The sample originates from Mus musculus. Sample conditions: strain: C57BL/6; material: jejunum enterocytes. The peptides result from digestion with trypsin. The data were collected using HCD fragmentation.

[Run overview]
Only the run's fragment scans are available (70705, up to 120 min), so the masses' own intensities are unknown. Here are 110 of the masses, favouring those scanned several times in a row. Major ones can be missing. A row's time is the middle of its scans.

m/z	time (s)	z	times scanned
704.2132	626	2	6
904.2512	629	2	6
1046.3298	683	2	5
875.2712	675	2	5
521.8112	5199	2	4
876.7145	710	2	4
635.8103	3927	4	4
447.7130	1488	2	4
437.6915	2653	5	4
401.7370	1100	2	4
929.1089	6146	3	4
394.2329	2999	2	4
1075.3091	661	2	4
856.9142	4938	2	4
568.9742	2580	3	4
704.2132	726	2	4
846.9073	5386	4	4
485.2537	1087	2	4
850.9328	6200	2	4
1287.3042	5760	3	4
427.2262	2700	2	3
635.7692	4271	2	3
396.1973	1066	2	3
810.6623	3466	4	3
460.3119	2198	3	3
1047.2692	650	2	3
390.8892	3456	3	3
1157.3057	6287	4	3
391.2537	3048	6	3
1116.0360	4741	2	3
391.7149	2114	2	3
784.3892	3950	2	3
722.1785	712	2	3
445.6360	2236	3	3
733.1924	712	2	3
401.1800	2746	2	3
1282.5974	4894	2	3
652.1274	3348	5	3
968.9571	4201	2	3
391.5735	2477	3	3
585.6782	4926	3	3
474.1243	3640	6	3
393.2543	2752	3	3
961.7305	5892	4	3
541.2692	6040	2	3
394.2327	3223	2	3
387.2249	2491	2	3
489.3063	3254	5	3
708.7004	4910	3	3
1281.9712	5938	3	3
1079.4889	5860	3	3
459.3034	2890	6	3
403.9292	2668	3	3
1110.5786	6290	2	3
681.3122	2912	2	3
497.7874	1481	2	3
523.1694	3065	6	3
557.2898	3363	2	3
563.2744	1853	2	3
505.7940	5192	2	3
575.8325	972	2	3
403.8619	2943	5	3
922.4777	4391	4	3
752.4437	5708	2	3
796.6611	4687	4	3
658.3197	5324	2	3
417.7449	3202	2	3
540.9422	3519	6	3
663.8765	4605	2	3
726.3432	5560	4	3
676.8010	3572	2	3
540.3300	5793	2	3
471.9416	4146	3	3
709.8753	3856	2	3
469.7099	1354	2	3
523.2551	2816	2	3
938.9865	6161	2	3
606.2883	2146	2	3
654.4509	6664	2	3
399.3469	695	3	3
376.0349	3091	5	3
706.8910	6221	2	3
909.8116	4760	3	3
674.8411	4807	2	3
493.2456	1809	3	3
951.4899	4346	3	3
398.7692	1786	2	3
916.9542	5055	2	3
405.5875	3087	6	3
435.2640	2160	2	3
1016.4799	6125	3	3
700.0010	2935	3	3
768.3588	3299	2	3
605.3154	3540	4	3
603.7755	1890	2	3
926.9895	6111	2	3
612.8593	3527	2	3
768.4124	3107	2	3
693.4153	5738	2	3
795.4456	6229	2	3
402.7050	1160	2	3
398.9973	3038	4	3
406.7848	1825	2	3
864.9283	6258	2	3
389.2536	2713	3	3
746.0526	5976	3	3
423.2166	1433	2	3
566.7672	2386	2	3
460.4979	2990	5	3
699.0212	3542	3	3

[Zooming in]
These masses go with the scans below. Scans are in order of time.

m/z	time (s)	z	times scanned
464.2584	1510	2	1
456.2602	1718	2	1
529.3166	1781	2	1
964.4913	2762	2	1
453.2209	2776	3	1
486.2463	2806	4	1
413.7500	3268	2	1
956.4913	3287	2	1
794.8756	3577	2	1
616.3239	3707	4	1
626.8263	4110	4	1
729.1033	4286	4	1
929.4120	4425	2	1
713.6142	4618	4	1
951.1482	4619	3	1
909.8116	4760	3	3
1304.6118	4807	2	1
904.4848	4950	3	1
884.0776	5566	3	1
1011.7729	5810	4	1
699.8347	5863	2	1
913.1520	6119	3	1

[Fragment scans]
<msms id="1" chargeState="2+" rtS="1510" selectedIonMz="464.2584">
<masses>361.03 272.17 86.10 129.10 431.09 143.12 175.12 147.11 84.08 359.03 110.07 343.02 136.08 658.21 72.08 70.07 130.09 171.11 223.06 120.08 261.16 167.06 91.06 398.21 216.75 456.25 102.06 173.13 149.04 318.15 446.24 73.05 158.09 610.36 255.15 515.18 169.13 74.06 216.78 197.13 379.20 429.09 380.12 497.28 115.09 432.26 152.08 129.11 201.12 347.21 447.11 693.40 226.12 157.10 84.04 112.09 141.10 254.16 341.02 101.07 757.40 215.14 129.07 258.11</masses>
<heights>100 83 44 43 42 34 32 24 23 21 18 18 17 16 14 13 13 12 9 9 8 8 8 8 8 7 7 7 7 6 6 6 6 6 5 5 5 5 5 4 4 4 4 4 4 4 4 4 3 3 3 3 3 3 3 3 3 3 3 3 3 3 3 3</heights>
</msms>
Suggested sequence: GLM(ox)LVHNK
Confidence: almost certain
Fragment assignments: imm. V = 72.08; imm. K-NH3 = 84.08; imm. L/I = 86.10; imm. H = 110.07; y1-H2O = 129.10; y1-NH3 = 130.09; a2 = 143.12; y1 = 147.11; b2 = 171.11; y2 = 261.16; b3 = 318.15; y6-CH4SO++ = 347.21; y6++ = 379.20; y3 = 398.21; y4 = 497.28; y5 = 610.36; y6-CH4SO = 693.40; y6 = 757.40

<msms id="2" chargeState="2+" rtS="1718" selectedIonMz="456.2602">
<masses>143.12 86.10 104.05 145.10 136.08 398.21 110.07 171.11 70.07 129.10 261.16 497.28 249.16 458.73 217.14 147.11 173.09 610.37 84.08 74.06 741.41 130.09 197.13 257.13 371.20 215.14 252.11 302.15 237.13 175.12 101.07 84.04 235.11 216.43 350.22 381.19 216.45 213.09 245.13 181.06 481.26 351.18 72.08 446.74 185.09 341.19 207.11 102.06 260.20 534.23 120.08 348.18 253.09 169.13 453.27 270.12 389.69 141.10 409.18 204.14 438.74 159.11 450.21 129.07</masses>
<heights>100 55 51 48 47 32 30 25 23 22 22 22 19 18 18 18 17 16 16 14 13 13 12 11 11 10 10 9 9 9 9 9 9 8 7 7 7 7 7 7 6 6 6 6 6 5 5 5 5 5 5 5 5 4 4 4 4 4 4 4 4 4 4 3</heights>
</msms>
Compared with scan 1, the neutral mass is about 16.00 Da lighter. Recurring here: scan 1's b2, y1, y2, y3, y4 and y5. Moved by the same mass, divided by the ion's charge: scan 1's b3 to 302.15, y6 to 741.41, y6++ to 371.20.
Suggested sequence: GLMLVHNK
Confidence: almost certain
Fragment assignments: imm. V = 72.08; imm. K-NH3 = 84.08; imm. L/I = 86.10; imm. M = 104.05; imm. H = 110.07; y1-H2O = 129.10; y1-NH3 = 130.09; a2 = 143.12; y1 = 147.11; b2 = 171.11; int LM-CO = 217.14; int VH = 237.13; int LM = 245.13; int HN = 252.11; y2 = 261.16; b3 = 302.15; int LVH = 350.22; int VHN = 351.18; y6++ = 371.20; y3-NH3 = 381.19; y3 = 398.21; int MLVH = 481.26; y4 = 497.28; y5 = 610.37; y6 = 741.41

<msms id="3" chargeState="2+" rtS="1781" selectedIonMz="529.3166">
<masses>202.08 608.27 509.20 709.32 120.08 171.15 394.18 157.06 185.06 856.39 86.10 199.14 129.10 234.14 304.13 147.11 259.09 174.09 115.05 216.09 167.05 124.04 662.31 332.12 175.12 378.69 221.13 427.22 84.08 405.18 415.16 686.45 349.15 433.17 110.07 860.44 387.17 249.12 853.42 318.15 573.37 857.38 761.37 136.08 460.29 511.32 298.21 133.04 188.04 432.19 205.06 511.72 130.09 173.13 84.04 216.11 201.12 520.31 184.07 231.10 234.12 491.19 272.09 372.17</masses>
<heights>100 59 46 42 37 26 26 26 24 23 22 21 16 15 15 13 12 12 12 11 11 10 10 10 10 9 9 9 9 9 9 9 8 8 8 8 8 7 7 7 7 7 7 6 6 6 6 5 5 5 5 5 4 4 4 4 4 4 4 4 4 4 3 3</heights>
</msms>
Suggested sequence: EEILLANKK
Confidence: highly likely
Fragment assignments: imm. E-H2O = 84.04; imm. K-NH3 = 84.08; imm. L/I = 86.10; y1-H2O = 129.10; y1-NH3 = 130.09; y1 = 147.11; a2 = 231.10; b2 = 259.09; b3 = 372.17; y4 = 460.29; p-H2O++ = 520.31; y5 = 573.37; y6 = 686.45

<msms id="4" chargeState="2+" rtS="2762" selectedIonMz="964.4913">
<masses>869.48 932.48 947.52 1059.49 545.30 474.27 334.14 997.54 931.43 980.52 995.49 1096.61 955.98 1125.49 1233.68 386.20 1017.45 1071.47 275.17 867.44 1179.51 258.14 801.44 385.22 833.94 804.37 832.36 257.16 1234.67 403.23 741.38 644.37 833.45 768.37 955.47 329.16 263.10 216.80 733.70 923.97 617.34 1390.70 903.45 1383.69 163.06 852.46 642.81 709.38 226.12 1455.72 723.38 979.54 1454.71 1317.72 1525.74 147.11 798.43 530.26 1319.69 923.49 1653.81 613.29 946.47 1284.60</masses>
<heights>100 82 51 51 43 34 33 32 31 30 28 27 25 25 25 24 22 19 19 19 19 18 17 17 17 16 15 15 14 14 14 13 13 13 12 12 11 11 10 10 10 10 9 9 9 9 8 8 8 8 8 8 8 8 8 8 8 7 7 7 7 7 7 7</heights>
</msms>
Suggested sequence: FDALTM(ox)HVQPQVAAQQK
Confidence: almost certain
Fragment assignments: y1 = 147.11; int QP = 226.12; y2-H2O = 257.16; y2-NH3 = 258.14; b2 = 263.10; y2 = 275.17; b3 = 334.14; y3-H2O = 385.22; y3-NH3 = 386.20; y3 = 403.23; y4 = 474.27; b5-H2O = 530.26; y5 = 545.30; y11++ = 617.34; b11++ = 642.81; y6 = 644.37; y13-CH4SO++ = 709.38; y13++ = 741.38; b7-CH4SO = 768.37; y15-CH4SO++ = 801.44; a7 = 804.37; b7 = 832.36; y15++ = 833.45; y15++ iso1 = 833.94; y8-NH3 = 852.46; b8-CH4SO = 867.44; y8 = 869.48; a8 = 903.45; b8 = 931.43; p-CH4SO++ = 932.48; p-NH3++ = 955.98; y9-NH3 = 980.52; b9-CH4SO = 995.49; y9 = 997.54; b9 = 1059.49; y10 = 1096.61; y11 = 1233.68; b11 = 1284.60; b12 = 1383.69; b13 = 1454.71; b13 iso1 = 1455.72; b14 = 1525.74; b15 = 1653.81

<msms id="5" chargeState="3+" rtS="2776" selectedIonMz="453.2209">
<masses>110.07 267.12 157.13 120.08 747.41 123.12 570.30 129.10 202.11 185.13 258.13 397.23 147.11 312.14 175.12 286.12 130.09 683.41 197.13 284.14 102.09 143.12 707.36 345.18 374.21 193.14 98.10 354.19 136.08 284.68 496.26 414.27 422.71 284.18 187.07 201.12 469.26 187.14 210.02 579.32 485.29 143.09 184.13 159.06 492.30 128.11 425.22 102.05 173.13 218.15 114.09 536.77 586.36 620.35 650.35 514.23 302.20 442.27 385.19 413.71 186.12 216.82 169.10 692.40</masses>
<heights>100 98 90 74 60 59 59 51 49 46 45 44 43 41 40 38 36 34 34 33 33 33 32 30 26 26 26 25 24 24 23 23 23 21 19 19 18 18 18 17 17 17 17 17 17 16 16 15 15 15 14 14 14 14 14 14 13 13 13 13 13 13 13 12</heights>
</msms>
Suggested sequence: (+26)-VC(cam)VEHHTFFR
Confidence: highly likely
Fragment assignments: a1 = 98.10; imm. E = 102.05; imm. H = 110.07; imm. F = 120.08; y1 = 175.12; a2 = 258.13; b2 = 286.12; y5-H2O++ = 345.18; y5++ = 354.19; b3 = 385.19; y6-H2O++ = 413.71; y6++ = 422.71; y3 = 469.26; b4 = 514.23; y8++ = 536.77; y4 = 570.30; y5 = 707.36

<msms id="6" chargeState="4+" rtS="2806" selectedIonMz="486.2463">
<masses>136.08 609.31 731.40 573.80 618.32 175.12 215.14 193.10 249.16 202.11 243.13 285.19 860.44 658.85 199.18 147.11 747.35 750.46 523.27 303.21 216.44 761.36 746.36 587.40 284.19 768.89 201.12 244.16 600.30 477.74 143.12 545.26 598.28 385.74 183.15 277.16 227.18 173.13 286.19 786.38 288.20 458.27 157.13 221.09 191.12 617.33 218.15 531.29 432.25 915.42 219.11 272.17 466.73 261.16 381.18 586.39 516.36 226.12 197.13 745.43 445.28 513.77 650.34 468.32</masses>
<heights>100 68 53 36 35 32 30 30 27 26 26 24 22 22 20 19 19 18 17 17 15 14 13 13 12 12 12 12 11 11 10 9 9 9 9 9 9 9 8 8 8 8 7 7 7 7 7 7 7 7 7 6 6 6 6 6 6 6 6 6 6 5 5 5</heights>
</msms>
Suggested sequence: YLEGYVATLNRDDEKR
Confidence: almost certain
Fragment assignments: imm. Y = 136.08; y1 = 175.12; a2 = 249.16; b2 = 277.16; y2-NH3 = 286.19; y2 = 303.21; y3 = 432.25; y7++ = 466.73; y8++ = 523.27; y9++ = 573.80; y10++ = 609.31; y11++ = 658.85; b13-NH3++ = 747.35; y13++ = 768.89; y7-NH3 = 915.42

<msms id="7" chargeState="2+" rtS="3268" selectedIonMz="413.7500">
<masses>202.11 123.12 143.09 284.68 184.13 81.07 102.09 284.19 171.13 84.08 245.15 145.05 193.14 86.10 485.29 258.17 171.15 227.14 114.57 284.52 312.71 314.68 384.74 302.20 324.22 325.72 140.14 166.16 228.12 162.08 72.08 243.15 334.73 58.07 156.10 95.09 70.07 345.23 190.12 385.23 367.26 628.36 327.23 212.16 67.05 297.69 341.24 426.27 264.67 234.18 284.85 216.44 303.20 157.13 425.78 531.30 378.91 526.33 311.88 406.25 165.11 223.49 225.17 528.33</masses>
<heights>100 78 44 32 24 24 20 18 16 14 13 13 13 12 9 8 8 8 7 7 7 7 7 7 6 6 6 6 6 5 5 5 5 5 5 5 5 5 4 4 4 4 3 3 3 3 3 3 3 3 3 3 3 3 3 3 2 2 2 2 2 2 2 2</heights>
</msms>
Suggested sequence: VVPWGIR
Confidence: highly likely
Fragment assignments: imm. P = 70.07; imm. V = 72.08; imm. L/I = 86.10; a2 = 171.15; y5++ = 314.68; y3 = 345.23; y4 = 531.30; y5 = 628.36

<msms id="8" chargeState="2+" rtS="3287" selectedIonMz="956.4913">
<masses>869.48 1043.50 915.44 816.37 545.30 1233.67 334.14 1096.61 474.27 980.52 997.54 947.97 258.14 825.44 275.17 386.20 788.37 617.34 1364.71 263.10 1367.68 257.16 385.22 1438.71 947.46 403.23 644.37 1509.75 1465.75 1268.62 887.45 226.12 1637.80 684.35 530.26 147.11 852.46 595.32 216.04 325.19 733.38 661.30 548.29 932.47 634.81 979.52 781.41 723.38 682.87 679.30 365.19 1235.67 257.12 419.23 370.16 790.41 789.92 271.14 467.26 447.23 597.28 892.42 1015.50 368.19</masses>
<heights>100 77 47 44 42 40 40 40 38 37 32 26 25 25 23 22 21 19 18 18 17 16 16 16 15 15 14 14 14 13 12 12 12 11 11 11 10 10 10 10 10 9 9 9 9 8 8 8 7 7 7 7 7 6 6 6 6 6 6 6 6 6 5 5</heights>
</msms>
Compared with scan 4, this peptide measures about 16.00 Da lighter. The peaks in common include scan 4's y4, y5, y6, y8, y9, y10, y11 and y11++. Moved by the same mass, divided by the ion's charge: that scan's b7 to 816.37, b8 to 915.44, b9 to 1043.50, b11 to 1268.62, b11++ to 634.81.
Suggested sequence: FDALTMHVQPQVAAQQK
Confidence: almost certain
Fragment assignments: y1 = 147.11; int QP = 226.12; int QQ = 257.12; y2-H2O = 257.16; y2-NH3 = 258.14; b2 = 263.10; int AAQ = 271.14; y2 = 275.17; int VQP = 325.19; b3 = 334.14; int HVQ = 365.19; int TMH = 370.16; y3-H2O = 385.22; y3-NH3 = 386.20; y3 = 403.23; a4 = 419.23; b4 = 447.23; int PQVAA = 467.26; y4 = 474.27; b5-H2O = 530.26; y5 = 545.30; int PQVAAQ = 595.32; y11++ = 617.34; b11++ = 634.81; y6 = 644.37; b6-H2O = 661.30; y12++ = 682.87; b12++ = 684.35; y13++ = 733.38; y14-NH3++ = 781.41; a7 = 788.37; y14++ = 789.92; b7 = 816.37; y15++ = 825.44; y8-NH3 = 852.46; y8 = 869.48; a8 = 887.45; b8 = 915.44; p-NH3++ = 947.97; y9-NH3 = 980.52; y9 = 997.54; a9 = 1015.50; b9 = 1043.50; y10 = 1096.61; y11 = 1233.67; b11 = 1268.62; y12 = 1364.71; b12 = 1367.68; b13 = 1438.71; y13 = 1465.75; b14 = 1509.75; b15 = 1637.80

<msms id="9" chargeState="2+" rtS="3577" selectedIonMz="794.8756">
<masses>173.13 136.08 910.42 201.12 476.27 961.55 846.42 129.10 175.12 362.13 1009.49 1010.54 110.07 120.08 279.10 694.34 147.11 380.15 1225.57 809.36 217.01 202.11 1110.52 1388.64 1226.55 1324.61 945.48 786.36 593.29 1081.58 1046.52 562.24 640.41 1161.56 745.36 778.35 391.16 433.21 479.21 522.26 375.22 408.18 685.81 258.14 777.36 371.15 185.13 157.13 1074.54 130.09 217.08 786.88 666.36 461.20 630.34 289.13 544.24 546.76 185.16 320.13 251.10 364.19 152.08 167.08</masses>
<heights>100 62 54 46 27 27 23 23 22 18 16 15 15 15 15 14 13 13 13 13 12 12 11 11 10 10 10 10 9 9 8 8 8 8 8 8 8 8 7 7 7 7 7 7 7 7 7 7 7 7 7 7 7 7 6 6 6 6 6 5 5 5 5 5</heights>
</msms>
Suggested sequence: SIYDTVTDTAM(ox)VEK
Confidence: almost certain
Fragment assignments: y1-H2O = 129.10; y1-NH3 = 130.09; imm. Y = 136.08; y1 = 147.11; a2 = 173.13; b2 = 201.12; int DT = 217.08; int YD-CO = 251.10; y2-H2O = 258.14; int YD = 279.10; int TAM(ox) = 320.13; int YDT-H2O = 362.13; b3 = 364.19; y3 = 375.22; int YDT = 380.15; b4-H2O = 461.20; b4 = 479.21; y4 = 522.26; y10-H2O++ = 546.76; b5-H2O = 562.24; y5 = 593.29; y6-CH4SO = 630.34; y12-H2O++ = 685.81; y6 = 694.34; p-NH3++ = 786.36; y7 = 809.36; y8-CH4SO = 846.42; y8 = 910.42; y9 = 1009.49; y10 = 1110.52; y11-CH4SO = 1161.56; y11 = 1225.57; y12 = 1388.64

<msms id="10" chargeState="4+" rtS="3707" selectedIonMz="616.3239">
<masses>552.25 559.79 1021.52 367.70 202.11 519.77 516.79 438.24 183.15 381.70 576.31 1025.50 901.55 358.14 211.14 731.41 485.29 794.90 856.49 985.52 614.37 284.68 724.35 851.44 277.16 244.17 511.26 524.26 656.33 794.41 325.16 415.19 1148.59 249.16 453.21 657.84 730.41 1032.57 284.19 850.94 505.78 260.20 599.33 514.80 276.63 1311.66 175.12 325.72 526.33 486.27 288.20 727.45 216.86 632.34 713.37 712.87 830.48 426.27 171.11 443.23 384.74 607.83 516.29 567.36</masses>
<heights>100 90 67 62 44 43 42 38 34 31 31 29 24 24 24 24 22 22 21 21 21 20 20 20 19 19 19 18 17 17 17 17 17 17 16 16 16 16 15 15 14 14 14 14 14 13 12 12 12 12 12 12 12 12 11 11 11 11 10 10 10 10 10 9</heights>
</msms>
Suggested sequence: REEHPLLYLYYEELKQNPK
Confidence: almost certain
Fragment assignments: int PL-CO = 183.15; int PL = 211.14; y2 = 244.17; int LY-CO = 249.16; b4++ = 276.63; int LY = 277.16; b5++ = 325.16; b6++ = 381.70; b3 = 415.19; b7++ = 438.24; y4 = 486.27; b8-NH3++ = 511.26; b8++ = 519.77; a4 = 524.26; b4 = 552.25; b9++ = 576.31; y5 = 614.37; y10++ = 656.33; b10++ = 657.84; y11++ = 712.87; y11++ iso1 = 713.37; y6 = 727.45; y12++ = 794.41; b12-H2O++ = 794.90; y13++ = 850.94; y13++ iso1 = 851.44; y7 = 856.49; y8 = 985.52; b8-NH3 = 1021.52; y9 = 1148.59; y10 = 1311.66

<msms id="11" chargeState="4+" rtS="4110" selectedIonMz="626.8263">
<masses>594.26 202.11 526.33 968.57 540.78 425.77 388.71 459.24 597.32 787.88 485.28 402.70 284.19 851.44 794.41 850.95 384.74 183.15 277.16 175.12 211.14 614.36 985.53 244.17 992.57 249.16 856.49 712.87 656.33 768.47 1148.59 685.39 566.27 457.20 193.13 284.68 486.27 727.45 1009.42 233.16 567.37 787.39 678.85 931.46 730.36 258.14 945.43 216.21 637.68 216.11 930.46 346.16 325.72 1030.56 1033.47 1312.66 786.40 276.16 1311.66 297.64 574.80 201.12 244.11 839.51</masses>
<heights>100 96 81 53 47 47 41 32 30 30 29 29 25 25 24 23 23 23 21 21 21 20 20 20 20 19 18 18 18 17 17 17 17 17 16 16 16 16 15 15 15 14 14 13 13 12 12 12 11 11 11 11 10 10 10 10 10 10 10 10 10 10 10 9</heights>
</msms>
Against scan 10, the neutral mass is about 42.01 Da heavier. Shared peaks include that scan's y7, y8, y9, y10, y10++, y11++, y12++ and y13++. Moved by the same mass, divided by the ion's charge: that scan's b3 to 457.20, b4 to 594.26, b4++ to 297.64, b5++ to 346.16, b6++ to 402.70.
Suggested sequence: (ac)-REEHPLLYLYYEELKQNPK
Confidence: more likely than not
Fragment assignments: y2 = 244.17; b4++ = 297.64; b5++ = 346.16; b6++ = 402.70; b3 = 457.20; b7++ = 459.24; y4 = 486.27; b8++ = 540.78; a4 = 566.27; y9++ = 574.80; b4 = 594.26; b9++ = 597.32; y5 = 614.36; y15+++ = 637.68; y10++ = 656.33; b10++ = 678.85; y11++ = 712.87; y6 = 727.45; b6-H2O = 786.40; y12++ = 794.41; y13++ = 850.95; y7 = 856.49; y8 = 985.53; y9 = 1148.59; y10 = 1311.66; y10 iso1 = 1312.66

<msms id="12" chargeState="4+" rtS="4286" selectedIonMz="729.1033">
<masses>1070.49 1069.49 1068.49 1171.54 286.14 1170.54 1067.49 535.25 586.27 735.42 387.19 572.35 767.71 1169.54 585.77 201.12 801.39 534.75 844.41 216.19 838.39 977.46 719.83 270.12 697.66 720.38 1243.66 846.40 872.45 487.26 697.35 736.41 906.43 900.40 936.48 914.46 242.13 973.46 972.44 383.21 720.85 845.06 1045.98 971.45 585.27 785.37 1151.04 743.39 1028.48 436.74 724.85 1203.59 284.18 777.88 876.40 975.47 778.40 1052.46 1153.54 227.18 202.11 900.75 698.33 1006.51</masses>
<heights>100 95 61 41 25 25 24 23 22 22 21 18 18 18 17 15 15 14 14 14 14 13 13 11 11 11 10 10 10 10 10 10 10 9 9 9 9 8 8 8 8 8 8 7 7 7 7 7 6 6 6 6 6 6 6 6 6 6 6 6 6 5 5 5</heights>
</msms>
Suggested sequence: (+26)-LGWETPLHFDHSTYTETHYGQVLR
Confidence: about even
Fragment assignments: b3 = 383.21; y7++ = 436.74; y8++ = 487.26; y5 = 572.35; y17+++ = 697.66; p-NH3++++ = 724.85; y6 = 735.42; y19+++ = 767.71; y13++ = 777.88; y20+++ = 801.39; y21+++ = 844.41; y14++ = 846.40; b15++ = 906.43; y16++ = 977.46; y17++ = 1045.98; b19++ = 1171.54

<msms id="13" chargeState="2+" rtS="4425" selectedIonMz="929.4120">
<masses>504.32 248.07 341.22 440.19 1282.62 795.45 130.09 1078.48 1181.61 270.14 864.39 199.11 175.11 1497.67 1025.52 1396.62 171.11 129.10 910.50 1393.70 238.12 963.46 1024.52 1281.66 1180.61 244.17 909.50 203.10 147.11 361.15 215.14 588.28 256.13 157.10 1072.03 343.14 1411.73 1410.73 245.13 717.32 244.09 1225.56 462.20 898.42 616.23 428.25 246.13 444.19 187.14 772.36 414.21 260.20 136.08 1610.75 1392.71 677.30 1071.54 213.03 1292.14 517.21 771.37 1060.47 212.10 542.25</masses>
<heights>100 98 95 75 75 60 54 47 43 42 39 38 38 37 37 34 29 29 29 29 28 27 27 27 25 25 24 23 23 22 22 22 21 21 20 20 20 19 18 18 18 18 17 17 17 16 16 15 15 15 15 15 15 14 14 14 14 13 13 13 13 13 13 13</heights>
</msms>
Suggested sequence: SC(cam)LTNGFDVFEC(cam)SPPK
Confidence: almost certain
Fragment assignments: y1-H2O = 129.10; y1-NH3 = 130.09; y1 = 147.11; y2 = 244.17; b2 = 248.07; y3 = 341.22; b3-H2O = 343.14; b3 = 361.15; y4 = 428.25; b4-H2O = 444.19; b4 = 462.20; y5 = 588.28; b6-NH3 = 616.23; y6 = 717.32; y7 = 864.39; y8 = 963.46; y9-H2O = 1060.47; y9 = 1078.48; y10 = 1225.56; y12 = 1396.62; y13 = 1497.67; y14 = 1610.75
Further peaks fit a co-eluting peptide: TTPTGWTLDQC(cam)IQTGVDNPGHPFIK/3 at m/z 928.45, with b2 = 203.10; y2 = 260.20; y4 = 504.32; y7 = 795.45; y8 = 909.50; y9 = 1024.52; y11 = 1180.61; y12 = 1281.66

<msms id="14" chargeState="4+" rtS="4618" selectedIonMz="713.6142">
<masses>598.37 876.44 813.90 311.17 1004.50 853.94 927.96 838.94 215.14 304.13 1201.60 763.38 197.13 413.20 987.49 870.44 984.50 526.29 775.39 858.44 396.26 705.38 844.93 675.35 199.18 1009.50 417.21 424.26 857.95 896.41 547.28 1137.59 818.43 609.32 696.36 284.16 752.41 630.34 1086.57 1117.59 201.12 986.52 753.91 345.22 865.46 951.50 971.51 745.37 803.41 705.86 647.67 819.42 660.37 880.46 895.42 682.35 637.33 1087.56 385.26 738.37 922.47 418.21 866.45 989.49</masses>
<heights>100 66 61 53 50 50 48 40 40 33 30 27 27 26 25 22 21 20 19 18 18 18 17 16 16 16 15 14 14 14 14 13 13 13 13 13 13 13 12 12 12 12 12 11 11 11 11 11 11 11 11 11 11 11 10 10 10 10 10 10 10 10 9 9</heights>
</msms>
Suggested sequence: (ac)-IQEITEQLDITTSEYEKEKLNER
Confidence: less likely
Fragment assignments: b2 = 284.16; b3 = 413.20; b4 = 526.29; b5-H2O = 609.32; b6-H2O = 738.37; y12++ = 763.38; y13++ = 813.90; y14++ = 870.44; y15++ = 927.96; y16++ = 984.50

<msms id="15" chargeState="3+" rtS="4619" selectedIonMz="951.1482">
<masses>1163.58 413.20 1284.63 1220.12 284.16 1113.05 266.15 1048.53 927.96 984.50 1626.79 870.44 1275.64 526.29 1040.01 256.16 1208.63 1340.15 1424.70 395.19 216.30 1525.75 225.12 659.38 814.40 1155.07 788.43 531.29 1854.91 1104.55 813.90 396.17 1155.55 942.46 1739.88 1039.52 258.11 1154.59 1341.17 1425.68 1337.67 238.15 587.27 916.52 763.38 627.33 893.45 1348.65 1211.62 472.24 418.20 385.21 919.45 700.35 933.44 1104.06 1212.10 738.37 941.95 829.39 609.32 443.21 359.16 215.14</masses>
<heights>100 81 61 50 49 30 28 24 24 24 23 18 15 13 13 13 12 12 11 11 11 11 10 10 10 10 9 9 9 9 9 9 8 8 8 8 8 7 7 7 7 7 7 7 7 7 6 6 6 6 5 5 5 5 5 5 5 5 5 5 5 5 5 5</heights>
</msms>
Suggested sequence: (ac)-IQEITEQLDITTSEYEKEKLNER
Confidence: highly likely
Fragment assignments: int IT = 215.14; a2 = 256.16; int QE = 258.11; y4++ = 266.15; b2 = 284.16; int TEQ = 359.16; a3 = 385.21; b3-H2O = 395.19; b3-NH3 = 396.17; b3 = 413.20; y3 = 418.20; int QEIT = 472.24; b4 = 526.29; y4 = 531.29; b5-H2O = 609.32; b5 = 627.33; y5 = 659.38; b6-H2O = 738.37; y12++ = 763.38; y6 = 788.43; y13++ = 813.90; y13++ iso1 = 814.40; y14++ = 870.44; y7 = 916.52; y15-NH3++ = 919.45; y15++ = 927.96; y16++ = 984.50; y17-H2O++ = 1039.52; y17-NH3++ = 1040.01; y17++ = 1048.53; y18-H2O++ = 1104.06; y18-NH3++ = 1104.55; y18++ = 1113.05; y19-NH3++ = 1155.07; y19++ = 1163.58; y9 = 1208.63; y20++ = 1220.12; y21-H2O++ = 1275.64; y21++ = 1284.63; y10 = 1337.67; y22-NH3++ = 1340.15; y22++ = 1348.65; y11 = 1424.70; y12 = 1525.75; y13 = 1626.79; y14 = 1739.88; y15 = 1854.91

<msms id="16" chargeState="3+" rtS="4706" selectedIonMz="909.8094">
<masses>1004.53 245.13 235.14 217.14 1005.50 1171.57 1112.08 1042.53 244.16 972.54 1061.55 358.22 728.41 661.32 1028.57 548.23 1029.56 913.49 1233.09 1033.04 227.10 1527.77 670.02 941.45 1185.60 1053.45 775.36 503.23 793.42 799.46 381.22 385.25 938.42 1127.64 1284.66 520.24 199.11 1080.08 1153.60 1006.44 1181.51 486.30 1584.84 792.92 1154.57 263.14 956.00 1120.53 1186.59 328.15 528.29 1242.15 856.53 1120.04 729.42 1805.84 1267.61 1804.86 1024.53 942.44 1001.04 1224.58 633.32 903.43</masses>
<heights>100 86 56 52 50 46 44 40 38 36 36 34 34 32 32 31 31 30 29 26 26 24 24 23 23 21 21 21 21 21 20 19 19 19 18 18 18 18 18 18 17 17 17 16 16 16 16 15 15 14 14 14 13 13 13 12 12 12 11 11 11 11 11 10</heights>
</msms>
Suggested sequence: IMLFTGGPPTQGPGM(ox)VVGDELKTPIR
Confidence: almost certain
Fragment assignments: a2 = 217.14; y4-NH3++ = 235.14; b2 = 245.13; b3 = 358.22; y3 = 385.25; y4 = 486.30; y15++ = 792.92; y15++ iso1 = 793.42; y7 = 856.53; y18++ = 956.00; y19-CH4SO++ = 972.54; y20-CH4SO++ = 1001.04; y19++ = 1004.53; y20-NH3++ = 1024.53; y9 = 1028.57; y20++ = 1033.04; y21++ = 1061.55; y22-CH4SO++ = 1080.08; y22++ = 1112.08; y10 = 1127.64; y23++ = 1185.60; y24++ = 1242.15; y15 = 1584.84

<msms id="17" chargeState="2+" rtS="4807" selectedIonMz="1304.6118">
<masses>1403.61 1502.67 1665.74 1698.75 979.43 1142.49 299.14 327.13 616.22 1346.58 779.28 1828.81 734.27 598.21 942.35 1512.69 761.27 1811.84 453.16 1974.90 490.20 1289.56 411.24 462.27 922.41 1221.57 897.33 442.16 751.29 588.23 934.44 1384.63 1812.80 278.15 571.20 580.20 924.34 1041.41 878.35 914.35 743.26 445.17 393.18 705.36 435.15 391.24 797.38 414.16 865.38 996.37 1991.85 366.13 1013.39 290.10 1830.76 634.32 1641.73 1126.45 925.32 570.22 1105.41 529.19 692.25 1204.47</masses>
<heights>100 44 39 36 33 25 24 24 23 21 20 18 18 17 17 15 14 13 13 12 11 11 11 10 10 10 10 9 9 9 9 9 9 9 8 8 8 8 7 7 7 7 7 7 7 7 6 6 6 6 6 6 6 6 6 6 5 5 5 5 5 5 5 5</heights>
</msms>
Suggested sequence: YTQLQYIGEGAYGMVSSAYDHVR
Confidence: highly likely
Fragment assignments: b3 = 393.18; y3 = 411.24; b5 = 634.32; b6 = 797.38; y8 = 934.44; y18-NH3++ = 979.43; y11 = 1221.57; y12 = 1384.63; y14 = 1512.69; y15 = 1641.73; y16 = 1698.75; y17 = 1811.84; y18 = 1974.90
Further peaks fit a co-eluting peptide: YYSSDYYYVGGFYGGC(cam)NEALMK/2 at m/z 1304.04, with y2 = 278.15; b2 = 327.13; y3 = 391.24; b3 = 414.16; y4 = 462.27; b5 = 616.22; y8 = 922.41; b7 = 942.35; b8 = 1105.41; y10 = 1142.49; y11 = 1289.56; y12 = 1346.58; y13 = 1403.61; y14 = 1502.67; y15 = 1665.74; y16 = 1828.81; y17 = 1991.85

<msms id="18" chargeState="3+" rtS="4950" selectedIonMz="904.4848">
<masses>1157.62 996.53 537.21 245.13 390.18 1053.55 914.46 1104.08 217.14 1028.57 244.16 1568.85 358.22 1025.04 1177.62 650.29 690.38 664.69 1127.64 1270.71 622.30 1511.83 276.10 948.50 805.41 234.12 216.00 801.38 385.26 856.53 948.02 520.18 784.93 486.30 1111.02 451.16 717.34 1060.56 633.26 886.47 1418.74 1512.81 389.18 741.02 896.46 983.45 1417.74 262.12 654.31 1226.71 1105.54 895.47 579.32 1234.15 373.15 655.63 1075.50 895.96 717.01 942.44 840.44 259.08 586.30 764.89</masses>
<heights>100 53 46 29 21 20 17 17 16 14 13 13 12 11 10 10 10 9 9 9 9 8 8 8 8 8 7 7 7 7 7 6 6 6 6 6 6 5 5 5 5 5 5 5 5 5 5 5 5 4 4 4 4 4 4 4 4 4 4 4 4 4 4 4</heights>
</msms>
Against scan 16, the neutral mass is about 15.97 Da lighter. Recurring here: scan 16's b2, b3, y3, y4, y7, y9 and y10. Moved by the same mass, divided by the ion's charge: that scan's y15 to 1568.85, y15++ to 784.93, y18++ to 948.02, y19++ to 996.53, y20++ to 1025.04.
Suggested sequence: IMLFTGGPPTQGPGMVVGDELKTPIR
Confidence: almost certain
Fragment assignments: a2 = 217.14; b2 = 245.13; b3 = 358.22; y3 = 385.26; y4 = 486.30; y15++ = 784.93; y16-NH3++ = 840.44; y7 = 856.53; y18++ = 948.02; y19++ = 996.53; y20++ = 1025.04; y9 = 1028.57; y21++ = 1053.55; y22++ = 1104.08; y10 = 1127.64; y23++ = 1177.62; y11 = 1226.71; y24++ = 1234.15; y14 = 1511.83; y15 = 1568.85
Further peaks fit a co-eluting peptide: NFQM(ox)IPGVVDGEFLPK/2 at m/z 903.96, with y2 = 244.16; b2 = 262.12; b3 = 390.18; b4 = 537.21; b5 = 650.29; y6 = 690.38; y7 = 805.41; y10 = 1060.56; y11 = 1157.62; y12 = 1270.71; y13 = 1417.74

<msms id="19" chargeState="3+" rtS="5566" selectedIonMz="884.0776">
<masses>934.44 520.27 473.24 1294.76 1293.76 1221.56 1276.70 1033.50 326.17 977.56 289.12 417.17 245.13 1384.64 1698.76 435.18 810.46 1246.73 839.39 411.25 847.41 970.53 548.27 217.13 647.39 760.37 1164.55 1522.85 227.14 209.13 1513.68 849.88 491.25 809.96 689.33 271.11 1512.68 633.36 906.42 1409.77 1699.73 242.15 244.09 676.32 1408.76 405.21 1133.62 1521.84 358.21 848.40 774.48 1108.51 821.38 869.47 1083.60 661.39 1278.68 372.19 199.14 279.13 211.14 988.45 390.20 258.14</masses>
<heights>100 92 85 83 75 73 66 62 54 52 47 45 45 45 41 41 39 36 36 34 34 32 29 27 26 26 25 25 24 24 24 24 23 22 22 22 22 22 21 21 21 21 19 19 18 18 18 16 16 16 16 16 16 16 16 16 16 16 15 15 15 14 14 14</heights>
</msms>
Against scan 17, the neutral mass is about 42.00 Da heavier. The peaks in common include scan 17's y3, y8, y11, y12, y14 and y16. Shifted by that mass: that scan's b3 to 435.18, b5 to 676.32, b6 to 839.39.
Suggested sequence: (ac)-YTQLQYIGEGAYGMVSSAYDHVR
Confidence: highly likely
Fragment assignments: int GEG = 244.09; a2 = 279.13; b2-H2O = 289.12; int LQY = 405.21; y3 = 411.25; b3-H2O = 417.17; b3 = 435.18; a4 = 520.27; b4 = 548.27; b5 = 676.32; y5 = 689.33; y6 = 760.37; y15++ = 821.38; b6 = 839.39; y7 = 847.41; y16++ = 849.88; y17++ = 906.42; y8 = 934.44; y9 = 1033.50; y20++ = 1108.51; y10 = 1164.55; y11 = 1221.56; y12 = 1384.64; y14 = 1512.68; y14 iso1 = 1513.68; y16 = 1698.76

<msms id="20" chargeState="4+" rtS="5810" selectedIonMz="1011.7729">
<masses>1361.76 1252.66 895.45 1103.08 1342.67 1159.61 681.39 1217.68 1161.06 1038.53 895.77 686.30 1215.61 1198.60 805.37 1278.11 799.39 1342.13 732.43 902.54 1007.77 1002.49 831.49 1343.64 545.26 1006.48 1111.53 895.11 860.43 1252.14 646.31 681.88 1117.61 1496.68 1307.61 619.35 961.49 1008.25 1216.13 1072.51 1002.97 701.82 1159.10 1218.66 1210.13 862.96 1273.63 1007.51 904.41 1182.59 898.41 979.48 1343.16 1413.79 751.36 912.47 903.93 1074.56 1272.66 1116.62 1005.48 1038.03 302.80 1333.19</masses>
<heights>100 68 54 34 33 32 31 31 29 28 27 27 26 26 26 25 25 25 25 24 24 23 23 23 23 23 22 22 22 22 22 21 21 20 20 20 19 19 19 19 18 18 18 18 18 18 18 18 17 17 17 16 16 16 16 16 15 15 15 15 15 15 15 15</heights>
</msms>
Suggested sequence: NLGDVGEKETETEVLLLEHDVPHQPFSQAVLSFLPR
Confidence: highly likely
Fragment assignments: y5 = 619.35; y12++ = 681.39; b13++ = 701.82; y6 = 732.43; b14++ = 751.36; b15-NH3++ = 799.39; y7 = 831.49; b24+++ = 895.11; b24+++ iso1 = 895.45; y8 = 902.54; b17-NH3++ = 912.47; b27+++ = 1005.48; p-NH3++++ = 1007.51; p-NH3++++ iso1 = 1007.77; y18++ = 1038.03; y18++ iso1 = 1038.53; b20++ = 1111.53; y10 = 1117.61; y20++ = 1159.10; y20++ iso1 = 1159.61; b21++ = 1161.06; y31+++ = 1182.59; y32+++ = 1215.61; b23++ = 1278.11; b24++ = 1342.13; y12 = 1361.76

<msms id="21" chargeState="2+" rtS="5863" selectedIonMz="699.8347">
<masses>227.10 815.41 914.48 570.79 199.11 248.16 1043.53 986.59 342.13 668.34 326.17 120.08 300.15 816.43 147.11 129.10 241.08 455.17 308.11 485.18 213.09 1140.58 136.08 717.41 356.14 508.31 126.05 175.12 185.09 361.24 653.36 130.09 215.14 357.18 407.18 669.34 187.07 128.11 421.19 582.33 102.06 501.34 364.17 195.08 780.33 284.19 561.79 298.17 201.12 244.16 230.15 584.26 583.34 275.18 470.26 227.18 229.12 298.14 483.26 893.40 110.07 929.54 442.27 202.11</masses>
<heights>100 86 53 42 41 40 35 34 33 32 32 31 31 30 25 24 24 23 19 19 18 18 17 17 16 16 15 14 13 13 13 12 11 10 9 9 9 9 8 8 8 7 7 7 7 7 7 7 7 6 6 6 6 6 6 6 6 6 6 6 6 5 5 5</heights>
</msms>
Suggested sequence: (ac)-TDPEVFC(cam)FITK
Confidence: almost certain
Fragment assignments: imm. E = 102.06; imm. F = 120.08; y1-H2O = 129.10; y1-NH3 = 130.09; y1 = 147.11; int DP-CO = 185.09; int PE-CO = 199.11; int EV-CO = 201.12; int DP = 213.09; int IT = 215.14; int PE = 227.10; int EV = 229.12; y2-H2O = 230.15; b2-H2O = 241.08; y2 = 248.16; int FC(cam) = 308.11; int PEV = 326.17; int DPE = 342.13; b3 = 356.14; y3 = 361.24; int VFC(cam) = 407.18; int C(cam)FI = 421.19; int FC(cam)F = 455.17; b4 = 485.18; y4 = 508.31; y9-H2O++ = 561.79; y9++ = 570.79; b5 = 584.26; y5 = 668.34; y6 = 815.41; y7 = 914.48; y8 = 1043.53; y9 = 1140.58
Further peaks fit a co-eluting peptide: ADLLGIVSELQLK/2 at m/z 699.91, with b2 = 187.07; b3 = 300.15; b5 = 470.26; y4 = 501.34; b6 = 583.34; y6 = 717.41; y9 = 986.59

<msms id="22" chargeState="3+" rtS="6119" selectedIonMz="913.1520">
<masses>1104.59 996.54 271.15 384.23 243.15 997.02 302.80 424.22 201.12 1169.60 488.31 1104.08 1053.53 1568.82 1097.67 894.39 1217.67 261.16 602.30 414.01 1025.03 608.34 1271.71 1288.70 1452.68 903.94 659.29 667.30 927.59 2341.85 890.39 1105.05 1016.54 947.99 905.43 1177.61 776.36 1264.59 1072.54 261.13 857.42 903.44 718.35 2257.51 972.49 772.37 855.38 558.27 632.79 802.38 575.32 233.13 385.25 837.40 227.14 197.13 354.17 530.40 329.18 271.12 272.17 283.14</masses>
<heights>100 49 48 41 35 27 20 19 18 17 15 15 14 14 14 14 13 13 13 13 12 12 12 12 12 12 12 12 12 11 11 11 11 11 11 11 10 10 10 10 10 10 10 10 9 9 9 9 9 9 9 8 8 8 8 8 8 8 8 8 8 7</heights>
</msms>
Suggested sequence: (+26)-IMLFTGGPPTQGPGMVVGDELKTPIR
Confidence: less likely
Fragment assignments: a2 = 243.15; b2 = 271.15; int QGP = 283.14; b3 = 384.23; y3 = 385.25; int PPTQ = 424.22; y18++ = 947.99; y19++ = 996.54; y20-NH3++ = 1016.54; y20++ = 1025.03; y22++ = 1104.08; b11 = 1169.60; y23++ = 1177.61; y15 = 1568.82

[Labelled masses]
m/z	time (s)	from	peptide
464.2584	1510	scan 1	GLM(ox)LVHNK
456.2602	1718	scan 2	GLMLVHNK
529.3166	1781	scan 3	EEILLANKK
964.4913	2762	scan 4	FDALTM(ox)HVQPQVAAQQK
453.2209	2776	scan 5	(+26)-VC(cam)VEHHTFFR
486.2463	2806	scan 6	YLEGYVATLNRDDEKR
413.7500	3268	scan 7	VVPWGIR
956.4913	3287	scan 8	FDALTMHVQPQVAAQQK
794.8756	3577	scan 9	SIYDTVTDTAM(ox)VEK
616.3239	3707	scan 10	REEHPLLYLYYEELKQNPK
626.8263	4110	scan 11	(ac)-REEHPLLYLYYEELKQNPK (uncertain)
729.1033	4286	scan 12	(+26)-LGWETPLHFDHSTYTETHYGQVLR (uncertain)
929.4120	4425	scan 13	SC(cam)LTNGFDVFEC(cam)SPPK
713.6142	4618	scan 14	(ac)-IQEITEQLDITTSEYEKEKLNER (only a guess)
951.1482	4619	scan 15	(ac)-IQEITEQLDITTSEYEKEKLNER
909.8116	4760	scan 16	IMLFTGGPPTQGPGM(ox)VVGDELKTPIR
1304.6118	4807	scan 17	YTQLQYIGEGAYGMVSSAYDHVR
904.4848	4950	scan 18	IMLFTGGPPTQGPGMVVGDELKTPIR
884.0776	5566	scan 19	(ac)-YTQLQYIGEGAYGMVSSAYDHVR
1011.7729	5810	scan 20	NLGDVGEKETETEVLLLEHDVPHQPFSQAVLSFLPR
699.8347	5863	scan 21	(ac)-TDPEVFC(cam)FITK
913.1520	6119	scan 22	(+26)-IMLFTGGPPTQGPGMVVGDELKTPIR (only a guess)